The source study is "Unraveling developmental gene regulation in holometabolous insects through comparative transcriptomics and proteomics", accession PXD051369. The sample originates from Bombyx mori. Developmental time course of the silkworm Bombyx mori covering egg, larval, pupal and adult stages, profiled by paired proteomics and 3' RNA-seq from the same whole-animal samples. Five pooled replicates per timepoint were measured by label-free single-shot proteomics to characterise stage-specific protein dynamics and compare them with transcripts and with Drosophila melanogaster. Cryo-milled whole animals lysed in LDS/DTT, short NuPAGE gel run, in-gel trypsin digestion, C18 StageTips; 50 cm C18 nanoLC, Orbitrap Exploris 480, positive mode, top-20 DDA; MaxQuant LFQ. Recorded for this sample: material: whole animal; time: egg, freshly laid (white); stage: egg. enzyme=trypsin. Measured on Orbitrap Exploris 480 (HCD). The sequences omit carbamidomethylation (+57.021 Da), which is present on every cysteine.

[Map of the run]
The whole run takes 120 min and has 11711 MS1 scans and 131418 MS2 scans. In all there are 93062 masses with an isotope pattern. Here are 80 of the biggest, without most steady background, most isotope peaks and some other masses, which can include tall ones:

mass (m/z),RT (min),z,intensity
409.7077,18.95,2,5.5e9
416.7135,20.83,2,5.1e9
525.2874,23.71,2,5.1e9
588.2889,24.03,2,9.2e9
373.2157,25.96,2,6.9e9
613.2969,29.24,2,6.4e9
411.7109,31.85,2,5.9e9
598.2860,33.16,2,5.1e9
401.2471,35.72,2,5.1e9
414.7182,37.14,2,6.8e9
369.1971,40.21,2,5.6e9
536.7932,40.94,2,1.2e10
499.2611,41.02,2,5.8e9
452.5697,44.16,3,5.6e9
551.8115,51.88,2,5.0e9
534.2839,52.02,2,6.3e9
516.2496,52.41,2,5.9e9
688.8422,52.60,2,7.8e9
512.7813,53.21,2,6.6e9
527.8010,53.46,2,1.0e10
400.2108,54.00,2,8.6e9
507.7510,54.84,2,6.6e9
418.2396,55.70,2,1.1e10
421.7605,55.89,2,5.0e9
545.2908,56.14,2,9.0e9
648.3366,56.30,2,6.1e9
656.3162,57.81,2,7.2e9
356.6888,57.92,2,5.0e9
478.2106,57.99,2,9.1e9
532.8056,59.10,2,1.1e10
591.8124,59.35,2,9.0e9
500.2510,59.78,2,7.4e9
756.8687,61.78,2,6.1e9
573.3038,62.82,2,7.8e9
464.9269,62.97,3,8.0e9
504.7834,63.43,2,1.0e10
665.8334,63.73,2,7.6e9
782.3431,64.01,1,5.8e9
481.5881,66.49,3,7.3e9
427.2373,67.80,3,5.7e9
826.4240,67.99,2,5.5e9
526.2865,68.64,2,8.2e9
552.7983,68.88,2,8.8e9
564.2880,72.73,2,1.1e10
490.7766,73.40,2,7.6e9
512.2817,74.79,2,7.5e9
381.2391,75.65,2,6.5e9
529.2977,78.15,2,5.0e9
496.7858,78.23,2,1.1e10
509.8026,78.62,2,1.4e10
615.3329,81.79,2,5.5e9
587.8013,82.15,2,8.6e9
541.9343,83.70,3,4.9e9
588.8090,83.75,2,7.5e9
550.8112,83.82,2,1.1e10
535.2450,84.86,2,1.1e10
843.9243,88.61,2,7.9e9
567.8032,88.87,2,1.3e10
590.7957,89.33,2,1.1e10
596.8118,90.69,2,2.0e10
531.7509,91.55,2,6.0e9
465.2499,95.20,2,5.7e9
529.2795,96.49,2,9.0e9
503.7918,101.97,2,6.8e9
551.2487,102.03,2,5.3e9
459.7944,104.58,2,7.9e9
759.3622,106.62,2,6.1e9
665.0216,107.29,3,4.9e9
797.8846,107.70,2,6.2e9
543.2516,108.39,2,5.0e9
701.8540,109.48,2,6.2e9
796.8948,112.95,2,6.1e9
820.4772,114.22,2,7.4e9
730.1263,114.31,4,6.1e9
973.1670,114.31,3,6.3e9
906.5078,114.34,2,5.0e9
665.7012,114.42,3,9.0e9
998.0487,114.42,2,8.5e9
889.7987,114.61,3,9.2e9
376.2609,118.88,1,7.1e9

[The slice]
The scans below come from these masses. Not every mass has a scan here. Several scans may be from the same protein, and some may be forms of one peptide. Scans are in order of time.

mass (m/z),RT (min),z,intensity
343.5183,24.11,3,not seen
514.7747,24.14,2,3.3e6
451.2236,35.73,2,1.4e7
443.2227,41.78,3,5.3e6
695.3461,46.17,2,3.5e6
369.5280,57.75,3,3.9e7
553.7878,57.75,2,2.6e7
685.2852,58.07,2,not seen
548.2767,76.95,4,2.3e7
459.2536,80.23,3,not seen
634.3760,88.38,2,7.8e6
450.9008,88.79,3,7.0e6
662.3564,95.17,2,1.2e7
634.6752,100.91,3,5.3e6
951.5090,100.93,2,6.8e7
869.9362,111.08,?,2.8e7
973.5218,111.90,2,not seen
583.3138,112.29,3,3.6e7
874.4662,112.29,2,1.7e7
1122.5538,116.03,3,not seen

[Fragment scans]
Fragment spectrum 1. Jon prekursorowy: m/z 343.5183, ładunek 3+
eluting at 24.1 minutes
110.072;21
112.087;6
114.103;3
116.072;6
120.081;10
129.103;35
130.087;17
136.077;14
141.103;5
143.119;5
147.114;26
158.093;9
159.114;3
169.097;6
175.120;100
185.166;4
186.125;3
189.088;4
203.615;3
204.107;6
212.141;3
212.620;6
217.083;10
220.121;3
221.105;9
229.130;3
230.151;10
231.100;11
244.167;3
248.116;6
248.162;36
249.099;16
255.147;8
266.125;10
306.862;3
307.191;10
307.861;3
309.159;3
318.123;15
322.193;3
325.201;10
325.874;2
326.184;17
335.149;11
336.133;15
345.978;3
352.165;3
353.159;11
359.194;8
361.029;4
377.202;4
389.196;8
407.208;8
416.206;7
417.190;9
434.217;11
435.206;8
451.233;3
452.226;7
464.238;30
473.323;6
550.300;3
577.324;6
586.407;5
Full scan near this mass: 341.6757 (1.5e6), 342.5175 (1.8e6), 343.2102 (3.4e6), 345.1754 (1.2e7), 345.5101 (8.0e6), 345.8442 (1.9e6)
Proposed peptides:
- QHSVLSETK (very strong, 99%)
Protein: EndoU domain-containing protein (101740108, A0A8R2APU2)
Peak labels: H immonium (110.072); y2-NH3 2+ (116.072); y1-H2O (129.103); y1-NH3 (130.087); y1 (147.114); y2-H2O (230.151); b2-H2O (248.116); y2 (248.162); b2-NH3 (249.099); y7 3+ (255.147); b2 (266.125); b3-H2O (335.149); b3-NH3 (336.133); b3 (353.159); y3-H2O (359.194); y3 (377.202); b4-H2O (434.217); b4-NH3 (435.206); b4 (452.226); y4 (464.238); y5 (577.324)

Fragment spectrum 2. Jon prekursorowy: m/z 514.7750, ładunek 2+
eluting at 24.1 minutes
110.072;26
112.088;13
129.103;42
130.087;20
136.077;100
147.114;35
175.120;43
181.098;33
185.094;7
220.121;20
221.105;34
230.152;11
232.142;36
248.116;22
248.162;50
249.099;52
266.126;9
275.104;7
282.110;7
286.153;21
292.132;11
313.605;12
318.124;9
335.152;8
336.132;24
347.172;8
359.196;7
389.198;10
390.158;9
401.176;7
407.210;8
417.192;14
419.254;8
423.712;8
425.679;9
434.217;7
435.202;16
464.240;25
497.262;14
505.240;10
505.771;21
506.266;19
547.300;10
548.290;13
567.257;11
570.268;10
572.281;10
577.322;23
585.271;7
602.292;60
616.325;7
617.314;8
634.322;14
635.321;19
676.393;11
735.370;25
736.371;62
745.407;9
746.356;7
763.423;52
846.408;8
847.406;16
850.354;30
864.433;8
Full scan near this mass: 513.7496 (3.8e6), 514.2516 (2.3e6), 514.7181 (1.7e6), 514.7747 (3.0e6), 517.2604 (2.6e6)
Same neutral mass as scan 1, in a different charge state and at about the same time. The peaks in common include scan 1's b2, y1, y2, y4 and y5.
Proposed peptides:
- QHSVLSETK (very strong, 99%)
Protein: EndoU domain-containing protein (101740108, A0A8R2APU2)
Peak labels: H immonium (110.072); y1-H2O (129.103); y1-NH3 (130.087); y1 (147.114); y2-H2O (230.152); b2-H2O (248.116); y2 (248.162); b2-NH3 (249.099); b2 (266.126); b3-H2O (335.152); b3-NH3 (336.132); y3-H2O (359.196); b4-H2O (434.217); b4-NH3 (435.202); y4 (464.240); precursor-H2O 2+ (505.771); precursor-NH3 2+ (506.266); b5-H2O (547.300); b5-NH3 (548.290); y5 (577.322); b6-NH3 (635.321); y6 (676.393); y7-H2O (745.407); y7 (763.423); b8-H2O (864.433)

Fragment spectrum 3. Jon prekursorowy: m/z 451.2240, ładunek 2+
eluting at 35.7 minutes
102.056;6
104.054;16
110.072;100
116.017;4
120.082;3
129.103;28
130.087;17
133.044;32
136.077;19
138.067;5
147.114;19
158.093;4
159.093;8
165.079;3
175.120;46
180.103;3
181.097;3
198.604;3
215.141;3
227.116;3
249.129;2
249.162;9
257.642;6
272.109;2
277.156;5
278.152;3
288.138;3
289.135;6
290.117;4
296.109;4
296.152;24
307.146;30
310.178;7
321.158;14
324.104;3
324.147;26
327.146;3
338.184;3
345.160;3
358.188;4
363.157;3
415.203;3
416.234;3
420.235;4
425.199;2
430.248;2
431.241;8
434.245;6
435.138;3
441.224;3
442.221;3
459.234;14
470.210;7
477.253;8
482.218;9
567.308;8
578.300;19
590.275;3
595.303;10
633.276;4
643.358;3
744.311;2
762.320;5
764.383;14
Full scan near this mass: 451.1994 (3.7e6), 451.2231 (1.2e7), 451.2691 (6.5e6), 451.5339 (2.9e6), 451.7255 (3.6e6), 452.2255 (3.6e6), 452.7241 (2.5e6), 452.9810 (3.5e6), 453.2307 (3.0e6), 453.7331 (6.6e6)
Proposed peptides:
- HWTGLCK (very strong, 99%)
Protein: EndoU domain-containing protein (101740108, A0A8R2APU2)
Peak labels: H immonium (110.072); y1-H2O (129.103); y1-NH3 (130.087); C(cam) immonium (133.044); y1 (147.114); W immonium (159.093); int WT (288.138); y2-H2O (289.135); y2-NH3 (290.117); a2 (296.152); y2 (307.146); b2 (324.147); int WTG-H2O (327.146); int WTG (345.160); y3 (420.235); b3 (425.199); precursor-H2O 2+ (442.221); y4 (477.253); b4 (482.218); a5 (567.308); y5 (578.300); b5 (595.303); y6 (764.383)
Probable second peptide in the scan: SRNTMEYCYK, 3+, precursor 451.20. Ions: y2 (310.178); b3 (358.188); b4 (459.234); y3 (470.210); b5 (590.275); y4 (633.276); y5 (762.320)

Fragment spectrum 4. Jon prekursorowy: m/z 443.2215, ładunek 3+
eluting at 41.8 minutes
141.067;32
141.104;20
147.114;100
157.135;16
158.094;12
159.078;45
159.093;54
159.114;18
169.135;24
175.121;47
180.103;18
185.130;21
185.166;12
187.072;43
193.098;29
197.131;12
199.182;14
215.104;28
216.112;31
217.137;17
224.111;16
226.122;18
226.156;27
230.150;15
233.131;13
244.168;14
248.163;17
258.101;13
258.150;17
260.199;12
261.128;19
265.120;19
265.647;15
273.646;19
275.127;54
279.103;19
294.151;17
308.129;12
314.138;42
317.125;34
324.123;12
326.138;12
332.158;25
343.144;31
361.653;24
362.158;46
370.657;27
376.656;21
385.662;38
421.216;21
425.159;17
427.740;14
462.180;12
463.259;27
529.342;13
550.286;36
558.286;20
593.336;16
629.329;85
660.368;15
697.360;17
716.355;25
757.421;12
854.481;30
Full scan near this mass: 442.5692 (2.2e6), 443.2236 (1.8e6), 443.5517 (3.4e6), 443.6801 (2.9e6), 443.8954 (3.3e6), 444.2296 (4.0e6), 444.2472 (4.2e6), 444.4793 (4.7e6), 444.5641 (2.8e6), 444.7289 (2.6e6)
Proposed peptides: no confident match

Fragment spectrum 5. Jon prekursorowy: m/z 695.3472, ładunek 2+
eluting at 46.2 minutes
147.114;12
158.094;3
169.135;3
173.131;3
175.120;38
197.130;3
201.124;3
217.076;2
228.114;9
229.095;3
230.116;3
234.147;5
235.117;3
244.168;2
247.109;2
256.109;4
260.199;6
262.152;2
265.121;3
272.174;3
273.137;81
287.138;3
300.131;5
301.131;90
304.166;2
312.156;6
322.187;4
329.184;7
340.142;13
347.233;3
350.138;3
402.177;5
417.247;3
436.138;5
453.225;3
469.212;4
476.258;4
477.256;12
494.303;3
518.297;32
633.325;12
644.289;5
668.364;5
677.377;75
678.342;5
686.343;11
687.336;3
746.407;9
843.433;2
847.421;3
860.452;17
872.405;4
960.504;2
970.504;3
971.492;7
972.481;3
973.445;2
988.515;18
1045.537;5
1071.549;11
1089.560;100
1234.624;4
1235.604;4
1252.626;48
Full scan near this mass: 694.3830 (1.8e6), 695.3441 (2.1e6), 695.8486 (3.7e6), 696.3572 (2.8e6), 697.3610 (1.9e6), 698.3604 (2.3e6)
Proposed peptides:
- HYTQNIDTLER (very strong, 99%)
Protein: NAD-dependent deacetylase sirtuin 2 homolog (BmSirt2, Q5R1T8)
Peak labels: y1-NH3 (158.094); y1 (175.120); int TQ (230.116); int YT-H2O (247.109); int YT (265.121); a2 (273.137); y2-NH3 (287.138); b2 (301.131); y2 (304.166); b3 (402.177); y3 (417.247); y4 (518.297); y5 (633.325); b5 (644.289); precursor-H2O 2+ (686.343); y6 (746.407); y7-NH3 (843.433); y7 (860.452); b7 (872.405); y8-H2O (970.504); y8-NH3 (971.492); b8 (973.445); y8 (988.515); y9-H2O (1071.549); y9 (1089.560); y10-H2O (1234.624); y10-NH3 (1235.604); y10 (1252.626)

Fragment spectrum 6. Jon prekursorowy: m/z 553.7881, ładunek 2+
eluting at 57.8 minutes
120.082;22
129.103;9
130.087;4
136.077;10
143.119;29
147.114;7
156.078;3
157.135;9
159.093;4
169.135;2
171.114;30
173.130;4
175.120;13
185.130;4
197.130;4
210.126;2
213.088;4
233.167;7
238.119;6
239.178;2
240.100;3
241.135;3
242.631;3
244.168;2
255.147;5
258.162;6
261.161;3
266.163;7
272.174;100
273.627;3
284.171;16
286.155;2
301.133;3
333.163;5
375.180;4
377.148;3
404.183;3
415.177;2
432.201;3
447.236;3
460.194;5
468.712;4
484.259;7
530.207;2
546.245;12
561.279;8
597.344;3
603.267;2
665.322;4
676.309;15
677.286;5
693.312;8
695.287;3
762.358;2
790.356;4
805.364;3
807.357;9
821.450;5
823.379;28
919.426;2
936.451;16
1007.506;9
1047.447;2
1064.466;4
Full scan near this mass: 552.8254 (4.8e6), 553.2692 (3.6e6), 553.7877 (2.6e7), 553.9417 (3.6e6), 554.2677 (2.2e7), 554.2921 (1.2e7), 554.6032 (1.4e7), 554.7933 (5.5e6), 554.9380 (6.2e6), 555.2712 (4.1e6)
Proposed peptides:
- VALFDNYHK (very strong, 99%)
Protein: EndoU domain-containing protein (101740108, A0A8R2APU2)
Peak labels: F immonium (120.082); y1-H2O (129.103); y1-NH3 (130.087); Y immonium (136.077); a2 (143.119); y1 (147.114); b2 (171.114); y2-H2O (266.163); y2 (284.171); int FDN (377.148); int NYH (415.177); y3 (447.236); int DNYH (530.207); y4 (561.279); y5 (676.309); y6-H2O (805.364); y6 (823.379); y7-NH3 (919.426); y7 (936.451); y8 (1007.506)

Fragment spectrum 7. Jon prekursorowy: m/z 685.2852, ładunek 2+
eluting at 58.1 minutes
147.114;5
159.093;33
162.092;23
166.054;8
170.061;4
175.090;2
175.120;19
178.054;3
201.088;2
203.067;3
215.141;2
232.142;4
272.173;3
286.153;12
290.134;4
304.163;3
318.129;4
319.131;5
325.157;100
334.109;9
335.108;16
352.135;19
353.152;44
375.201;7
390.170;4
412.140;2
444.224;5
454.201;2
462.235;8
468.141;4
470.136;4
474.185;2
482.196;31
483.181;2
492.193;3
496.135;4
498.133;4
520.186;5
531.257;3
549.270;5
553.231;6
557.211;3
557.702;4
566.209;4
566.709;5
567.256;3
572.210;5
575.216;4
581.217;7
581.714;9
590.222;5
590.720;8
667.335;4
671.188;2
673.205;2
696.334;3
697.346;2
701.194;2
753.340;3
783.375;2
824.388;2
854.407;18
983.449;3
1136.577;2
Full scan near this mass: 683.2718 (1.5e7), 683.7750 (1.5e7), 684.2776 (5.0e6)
Proposed peptides: no confident match

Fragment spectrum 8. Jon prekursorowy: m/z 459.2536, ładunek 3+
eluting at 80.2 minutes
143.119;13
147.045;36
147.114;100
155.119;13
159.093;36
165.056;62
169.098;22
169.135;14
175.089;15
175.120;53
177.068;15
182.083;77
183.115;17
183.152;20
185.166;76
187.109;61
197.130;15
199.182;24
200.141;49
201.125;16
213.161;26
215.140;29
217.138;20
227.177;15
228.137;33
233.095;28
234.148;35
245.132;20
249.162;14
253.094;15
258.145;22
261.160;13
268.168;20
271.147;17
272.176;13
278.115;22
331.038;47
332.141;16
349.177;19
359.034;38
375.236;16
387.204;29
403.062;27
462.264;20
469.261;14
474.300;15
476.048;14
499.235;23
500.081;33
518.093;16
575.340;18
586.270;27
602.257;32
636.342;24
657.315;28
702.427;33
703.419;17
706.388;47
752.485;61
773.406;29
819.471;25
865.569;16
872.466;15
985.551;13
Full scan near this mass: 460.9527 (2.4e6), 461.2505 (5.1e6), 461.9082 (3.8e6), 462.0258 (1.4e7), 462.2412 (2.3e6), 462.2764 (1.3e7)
Proposed peptides:
- YNILVHDFVQK (strong, 90%)
Protein: DNA repair endonuclease XPF (A0A8R2R0B1)
Peak labels: y1 (147.114); y2-NH3 (258.145); y4 2+ (261.160); b2 (278.115); y6 2+ (387.204); y5 (636.342); y6 (773.406); y7 (872.466); y8 (985.551)
Probable second peptide in the scan: VLMILDSK, 2+, precursor 459.77. Ions: b2 (213.161); y2 (234.148); y3 (349.177); y5 (575.340); y6 (706.388); y7 (819.471)

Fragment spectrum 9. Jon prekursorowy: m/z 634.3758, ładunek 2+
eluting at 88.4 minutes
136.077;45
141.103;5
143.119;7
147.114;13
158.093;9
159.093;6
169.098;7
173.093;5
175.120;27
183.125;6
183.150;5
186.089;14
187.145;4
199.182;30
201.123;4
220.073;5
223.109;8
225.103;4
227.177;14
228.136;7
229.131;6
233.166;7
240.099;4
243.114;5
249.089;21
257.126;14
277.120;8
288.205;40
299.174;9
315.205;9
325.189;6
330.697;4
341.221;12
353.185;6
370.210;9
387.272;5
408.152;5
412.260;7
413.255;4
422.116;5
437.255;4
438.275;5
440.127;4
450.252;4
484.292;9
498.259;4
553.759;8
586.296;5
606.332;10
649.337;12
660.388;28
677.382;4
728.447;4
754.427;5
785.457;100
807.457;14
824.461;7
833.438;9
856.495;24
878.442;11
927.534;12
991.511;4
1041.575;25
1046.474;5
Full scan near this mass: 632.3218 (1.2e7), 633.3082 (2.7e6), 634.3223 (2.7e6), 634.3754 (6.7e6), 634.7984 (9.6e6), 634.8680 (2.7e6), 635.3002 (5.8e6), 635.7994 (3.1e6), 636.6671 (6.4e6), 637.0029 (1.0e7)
Proposed peptides:
- LLNAAPALTDIR (very strong, 99%)
Protein: Ribokinase (A0A8R2ARM2)
Peak labels: int AP-CO (141.103); y1-NH3 (158.093); int AP (169.098); y1 (175.120); int NA (186.089); a2 (199.182); b2 (227.177); int LN (228.136); int NAA (257.126); y2 (288.205); int LNA (299.174); b3 (341.221); int LNAA (370.210); b4 (412.260); int PALTD (498.259); y7 (785.457); y8 (856.495); y9 (927.534); y10 (1041.575)

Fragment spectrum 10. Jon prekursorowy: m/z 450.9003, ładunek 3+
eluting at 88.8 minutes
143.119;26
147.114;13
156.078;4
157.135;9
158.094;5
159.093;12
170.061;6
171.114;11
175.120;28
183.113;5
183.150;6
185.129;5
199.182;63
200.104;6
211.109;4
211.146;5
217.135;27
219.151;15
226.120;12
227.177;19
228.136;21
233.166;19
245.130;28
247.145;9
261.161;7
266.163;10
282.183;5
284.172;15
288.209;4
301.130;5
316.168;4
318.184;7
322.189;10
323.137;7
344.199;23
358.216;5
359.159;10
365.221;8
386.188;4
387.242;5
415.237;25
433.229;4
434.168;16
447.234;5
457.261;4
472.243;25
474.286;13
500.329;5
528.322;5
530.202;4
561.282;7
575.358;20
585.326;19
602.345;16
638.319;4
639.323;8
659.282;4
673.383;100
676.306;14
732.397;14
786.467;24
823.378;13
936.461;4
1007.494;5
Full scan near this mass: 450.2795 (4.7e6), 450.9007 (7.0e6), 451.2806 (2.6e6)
Relative to scan 6, this peptide measures about 244.12 Da heavier. The peaks in common include scan 6's y1, y2, y3, y4, y5, y6, y7 and y8. Moved by the same mass: that scan's b2 to 415.237 (b4 here).
Proposed peptides:
- PFVALFDNYHK (very strong, 99%)
Protein: EndoU domain-containing protein (101740108, A0A8R2APU2)
Peak labels: y1 (147.114); a2 (217.135); b2 (245.130); y2-H2O (266.163); y2 (284.172); int FVA (318.184); b3 (344.199); a4 (387.242); b4 (415.237); y3 (447.234); a5 (500.329); b5 (528.322); int DNYH (530.202); y4 (561.282); y5-NH3 (659.282); y5 (676.306); y6 (823.378); y7 (936.461); y8 (1007.494)

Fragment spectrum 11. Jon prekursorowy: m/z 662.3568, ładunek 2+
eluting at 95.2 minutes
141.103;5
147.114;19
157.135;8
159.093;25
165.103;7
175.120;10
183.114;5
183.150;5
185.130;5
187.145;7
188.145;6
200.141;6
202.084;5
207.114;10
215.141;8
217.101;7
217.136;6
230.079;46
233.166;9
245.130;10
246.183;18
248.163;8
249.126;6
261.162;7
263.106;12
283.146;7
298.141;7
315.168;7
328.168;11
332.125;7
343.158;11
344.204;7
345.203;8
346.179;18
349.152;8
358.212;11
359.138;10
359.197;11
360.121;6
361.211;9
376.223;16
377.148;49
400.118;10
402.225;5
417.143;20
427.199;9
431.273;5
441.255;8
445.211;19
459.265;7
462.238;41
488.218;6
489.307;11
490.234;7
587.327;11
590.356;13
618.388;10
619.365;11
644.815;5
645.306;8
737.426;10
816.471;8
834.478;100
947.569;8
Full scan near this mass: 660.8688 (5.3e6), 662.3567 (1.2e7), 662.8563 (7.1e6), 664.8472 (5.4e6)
Proposed peptides:
- FN(+0.98)NIPFTIQTK (very strong, 98%)
Protein: EndoU domain-containing protein (101740108, A0A8R2APU2)
Peak labels: y1 (147.114); y2 (248.163); b2 (263.106); int PFT-H2O (328.168); int PFT (346.179); a3 (349.152); y3-H2O (358.212); b3-H2O (359.138); y3-NH3 (359.197); b3-NH3 (360.121); y3 (376.223); b3 (377.148); int IPFT (459.265); a4 (462.238); y4 (489.307); b4 (490.234); int PFTIQ (587.327); y5 (590.356); y6 (737.426); y7-H2O (816.471); y7 (834.478); y8 (947.569)

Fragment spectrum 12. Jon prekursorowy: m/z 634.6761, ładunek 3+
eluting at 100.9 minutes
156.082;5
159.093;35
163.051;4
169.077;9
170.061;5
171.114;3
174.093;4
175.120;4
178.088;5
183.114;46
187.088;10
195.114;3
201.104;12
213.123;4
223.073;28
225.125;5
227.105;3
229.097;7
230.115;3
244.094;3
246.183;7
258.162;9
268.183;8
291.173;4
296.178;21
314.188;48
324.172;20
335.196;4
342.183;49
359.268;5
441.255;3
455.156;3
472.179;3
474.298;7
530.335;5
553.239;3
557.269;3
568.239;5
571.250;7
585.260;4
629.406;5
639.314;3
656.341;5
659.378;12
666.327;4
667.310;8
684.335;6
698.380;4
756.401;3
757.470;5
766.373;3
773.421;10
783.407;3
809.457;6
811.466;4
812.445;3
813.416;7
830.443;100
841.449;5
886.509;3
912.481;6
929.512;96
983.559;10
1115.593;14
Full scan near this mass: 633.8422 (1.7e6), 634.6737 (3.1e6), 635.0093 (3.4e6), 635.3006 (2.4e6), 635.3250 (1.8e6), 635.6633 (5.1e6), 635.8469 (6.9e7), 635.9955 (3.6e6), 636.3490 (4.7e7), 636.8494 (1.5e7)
Proposed peptides:
- GITQLNEYPEQVELLR (strong, 90%)
Protein: EndoU domain-containing protein (101740108, A0A8R2APU2)
Peak labels: b2 (171.114); y1 (175.120); y4 (530.335); y5 (629.406); b7 (756.401); y6 (757.470); y7 (886.509); y8 (983.559)

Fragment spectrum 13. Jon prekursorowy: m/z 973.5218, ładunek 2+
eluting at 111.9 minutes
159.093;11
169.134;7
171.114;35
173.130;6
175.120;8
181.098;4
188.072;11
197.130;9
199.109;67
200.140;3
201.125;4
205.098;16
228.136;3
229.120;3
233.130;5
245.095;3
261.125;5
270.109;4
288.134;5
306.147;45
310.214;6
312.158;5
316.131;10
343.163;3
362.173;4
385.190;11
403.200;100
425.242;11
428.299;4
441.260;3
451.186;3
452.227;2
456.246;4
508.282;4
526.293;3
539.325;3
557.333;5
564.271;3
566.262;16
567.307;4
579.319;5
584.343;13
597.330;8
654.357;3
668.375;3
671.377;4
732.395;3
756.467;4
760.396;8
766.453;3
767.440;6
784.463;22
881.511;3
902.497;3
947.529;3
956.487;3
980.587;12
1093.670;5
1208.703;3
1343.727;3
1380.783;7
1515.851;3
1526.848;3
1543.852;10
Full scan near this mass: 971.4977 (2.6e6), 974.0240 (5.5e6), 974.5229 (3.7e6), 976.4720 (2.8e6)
Proposed peptides:
- SIKVENLPVIDTAYPTW (very strong, 99%)
Protein: EndoU domain-containing protein (101740108, A0A8R2APU2)
Peak labels: W immonium (159.093); int PV-CO (169.134); int PT-CO (171.114); a2 (173.130); int PT-H2O (181.098); int PV (197.130); int PT (199.109); int NL-CO (200.140); b2 (201.125); y1 (205.098); int NL (228.136); int VE (229.120); int YP-CO (233.130); int YP (261.125); y2-H2O (288.134); y2 (306.147); int LPV (310.214); int VEN (343.163); int YPT (362.173); y3-H2O (385.190); y3 (403.200); int PVID (425.242); b8 2+ (441.260); int DTAY (451.186); int VENL (456.246); int PVIDT (526.293); b5-H2O (539.325); b5 (557.333); y4 (566.262); int PVIDTA (597.330); b6-NH3 (654.357); b6 (671.377); a7 (756.467); b7-H2O (766.453); b7-NH3 (767.440); b7 (784.463); b8 (881.511); b9 (980.587); b10 (1093.670); b11 (1208.703); b13 (1380.783); a14 (1515.851); b14 (1543.852)

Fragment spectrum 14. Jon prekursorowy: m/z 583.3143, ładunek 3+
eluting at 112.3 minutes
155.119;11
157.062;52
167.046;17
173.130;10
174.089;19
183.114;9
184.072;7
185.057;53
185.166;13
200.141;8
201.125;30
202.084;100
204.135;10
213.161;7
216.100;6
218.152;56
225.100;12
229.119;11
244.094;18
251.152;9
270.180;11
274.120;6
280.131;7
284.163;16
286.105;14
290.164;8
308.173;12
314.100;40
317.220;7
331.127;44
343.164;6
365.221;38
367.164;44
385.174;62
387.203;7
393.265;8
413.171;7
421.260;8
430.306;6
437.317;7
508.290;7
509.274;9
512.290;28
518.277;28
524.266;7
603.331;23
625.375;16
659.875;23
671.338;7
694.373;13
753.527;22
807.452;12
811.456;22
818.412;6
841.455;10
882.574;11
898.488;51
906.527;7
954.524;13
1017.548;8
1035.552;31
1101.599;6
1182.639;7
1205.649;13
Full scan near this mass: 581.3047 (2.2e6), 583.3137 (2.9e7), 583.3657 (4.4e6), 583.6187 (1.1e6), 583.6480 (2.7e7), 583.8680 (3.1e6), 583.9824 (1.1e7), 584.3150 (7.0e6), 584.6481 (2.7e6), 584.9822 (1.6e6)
Proposed peptides:
- SNEVLGLHSWLFFAK (very strong, 99%)
Protein: EndoU domain-containing protein (101740108, A0A8R2APU2)
Peak labels: a2 (174.089); y3 2+ (183.114); b2-H2O (184.072); b2-NH3 (185.057); int VL-CO (185.166); y2-H2O (200.141); y2-NH3 (201.125); b2 (202.084); int VL (213.161); int NE-CO (216.100); y2 (218.152); int HS (225.100); int EV (229.119); int NE (244.094); int LH (251.152); int SW (274.120); int GLH (308.173); b3-NH3 (314.100); b3 (331.127); int NEV (343.164); y3 (365.221); int SWL (387.203); b4-NH3 (413.171); int LGLH (421.260); y8-H2O 2+ (509.274); y4 (512.290); y8 2+ (518.277); int LHSW (524.266); y10 2+ (603.331); y5 (625.375); y11 2+ (659.875); y6 (811.456); y7 (898.488); y8 (1035.552); y10 (1205.649)

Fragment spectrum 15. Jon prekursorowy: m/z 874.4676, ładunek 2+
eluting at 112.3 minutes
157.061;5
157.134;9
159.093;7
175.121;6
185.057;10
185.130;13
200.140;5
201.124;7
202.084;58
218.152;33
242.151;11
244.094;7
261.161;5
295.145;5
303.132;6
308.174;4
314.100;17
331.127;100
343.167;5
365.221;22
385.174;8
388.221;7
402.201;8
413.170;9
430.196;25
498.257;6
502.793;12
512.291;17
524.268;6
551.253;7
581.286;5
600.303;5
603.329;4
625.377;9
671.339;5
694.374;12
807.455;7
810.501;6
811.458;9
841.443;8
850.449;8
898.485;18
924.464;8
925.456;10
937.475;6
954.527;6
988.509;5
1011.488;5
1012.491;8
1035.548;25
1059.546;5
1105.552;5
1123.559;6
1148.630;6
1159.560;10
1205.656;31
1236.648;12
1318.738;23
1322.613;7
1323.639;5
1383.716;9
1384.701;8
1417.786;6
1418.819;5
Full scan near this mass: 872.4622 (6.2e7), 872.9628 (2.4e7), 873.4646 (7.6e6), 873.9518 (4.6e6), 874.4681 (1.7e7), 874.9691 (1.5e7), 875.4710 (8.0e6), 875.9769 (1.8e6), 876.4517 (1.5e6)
Same neutral mass as scan 14, at another charge and at about the same time. Shared peaks include scan 14's y3, y4, y5, y6, y7, y8, y10 and y10 2+.
Proposed peptides:
- SNEVLGLHSWLFFAK (very strong, 99%)
Protein: EndoU domain-containing protein (101740108, A0A8R2APU2)
Peak labels: W immonium (159.093); b2-NH3 (185.057); y2-H2O (200.140); y2-NH3 (201.124); b2 (202.084); y2 (218.152); int NE (244.094); int LF (261.161); int FF (295.145); a3 (303.132); int GLH (308.174); b3-NH3 (314.100); b3 (331.127); int NEV (343.167); y3 (365.221); a4 (402.201); b4-NH3 (413.170); b4 (430.196); y4 (512.291); int LHSW (524.268); b6 (600.303); y10 2+ (603.329); y5 (625.377); y6 (811.458); b8 (850.449); y7 (898.485); b9 (937.475); y8 (1035.548); b10-H2O (1105.552); b10 (1123.559); y9 (1148.630); y10 (1205.656); b11 (1236.648); y11 (1318.738); b12 (1383.716)

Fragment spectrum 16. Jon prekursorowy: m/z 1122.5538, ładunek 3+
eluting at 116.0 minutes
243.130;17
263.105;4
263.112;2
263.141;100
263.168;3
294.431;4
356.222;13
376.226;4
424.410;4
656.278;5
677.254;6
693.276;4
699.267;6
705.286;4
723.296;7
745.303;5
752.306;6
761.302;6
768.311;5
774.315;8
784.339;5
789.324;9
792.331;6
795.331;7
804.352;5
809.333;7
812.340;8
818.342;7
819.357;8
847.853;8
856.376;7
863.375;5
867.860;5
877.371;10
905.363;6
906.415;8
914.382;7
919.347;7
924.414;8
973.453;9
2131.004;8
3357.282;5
Proposed peptides: no peptide assigned

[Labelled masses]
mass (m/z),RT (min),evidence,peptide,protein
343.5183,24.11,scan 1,QHSVLSETK,EndoU domain-containing protein (A0A8R2APU2)
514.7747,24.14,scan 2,QHSVLSETK,EndoU domain-containing protein (A0A8R2APU2)
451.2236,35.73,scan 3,HWTGLCK,EndoU domain-containing protein (A0A8R2APU2)
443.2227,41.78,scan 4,unknown,-
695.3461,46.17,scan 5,HYTQNIDTLER,BmSirt2
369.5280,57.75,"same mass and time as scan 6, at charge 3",VALFDNYHK,EndoU domain-containing protein (A0A8R2APU2)
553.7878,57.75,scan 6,VALFDNYHK,EndoU domain-containing protein (A0A8R2APU2)
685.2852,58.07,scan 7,unknown,-
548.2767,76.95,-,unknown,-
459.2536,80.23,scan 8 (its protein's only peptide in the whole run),YNILVHDFVQK,DNA repair endonuclease XPF (A0A8R2R0B1) (rests on one peptide)
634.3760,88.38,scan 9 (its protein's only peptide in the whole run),LLNAAPALTDIR,Ribokinase (A0A8R2ARM2) (rests on one peptide)
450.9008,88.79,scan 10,PFVALFDNYHK,EndoU domain-containing protein (A0A8R2APU2)
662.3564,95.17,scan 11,FN(+0.98)NIPFTIQTK,EndoU domain-containing protein (A0A8R2APU2)
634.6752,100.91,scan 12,GITQLNEYPEQVELLR,EndoU domain-containing protein (A0A8R2APU2)
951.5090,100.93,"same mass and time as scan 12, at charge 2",GITQLNEYPEQVELLR,EndoU domain-containing protein (A0A8R2APU2)
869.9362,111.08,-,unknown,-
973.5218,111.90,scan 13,SIKVENLPVIDTAYPTW,EndoU domain-containing protein (A0A8R2APU2)
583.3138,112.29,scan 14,SNEVLGLHSWLFFAK,EndoU domain-containing protein (A0A8R2APU2)
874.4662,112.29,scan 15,SNEVLGLHSWLFFAK,EndoU domain-containing protein (A0A8R2APU2)
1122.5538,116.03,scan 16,unknown,-

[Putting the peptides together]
- Scans 1, 2, 3, 6, 10, 11, 12, 13, 14 and 15: 8 peptides of EndoU domain-containing protein (101740108, A0A8R2APU2). These scans cover residues 141-151, 191-206, 216-222, 237-251, 278-286 and 322-349 of its 349 residues.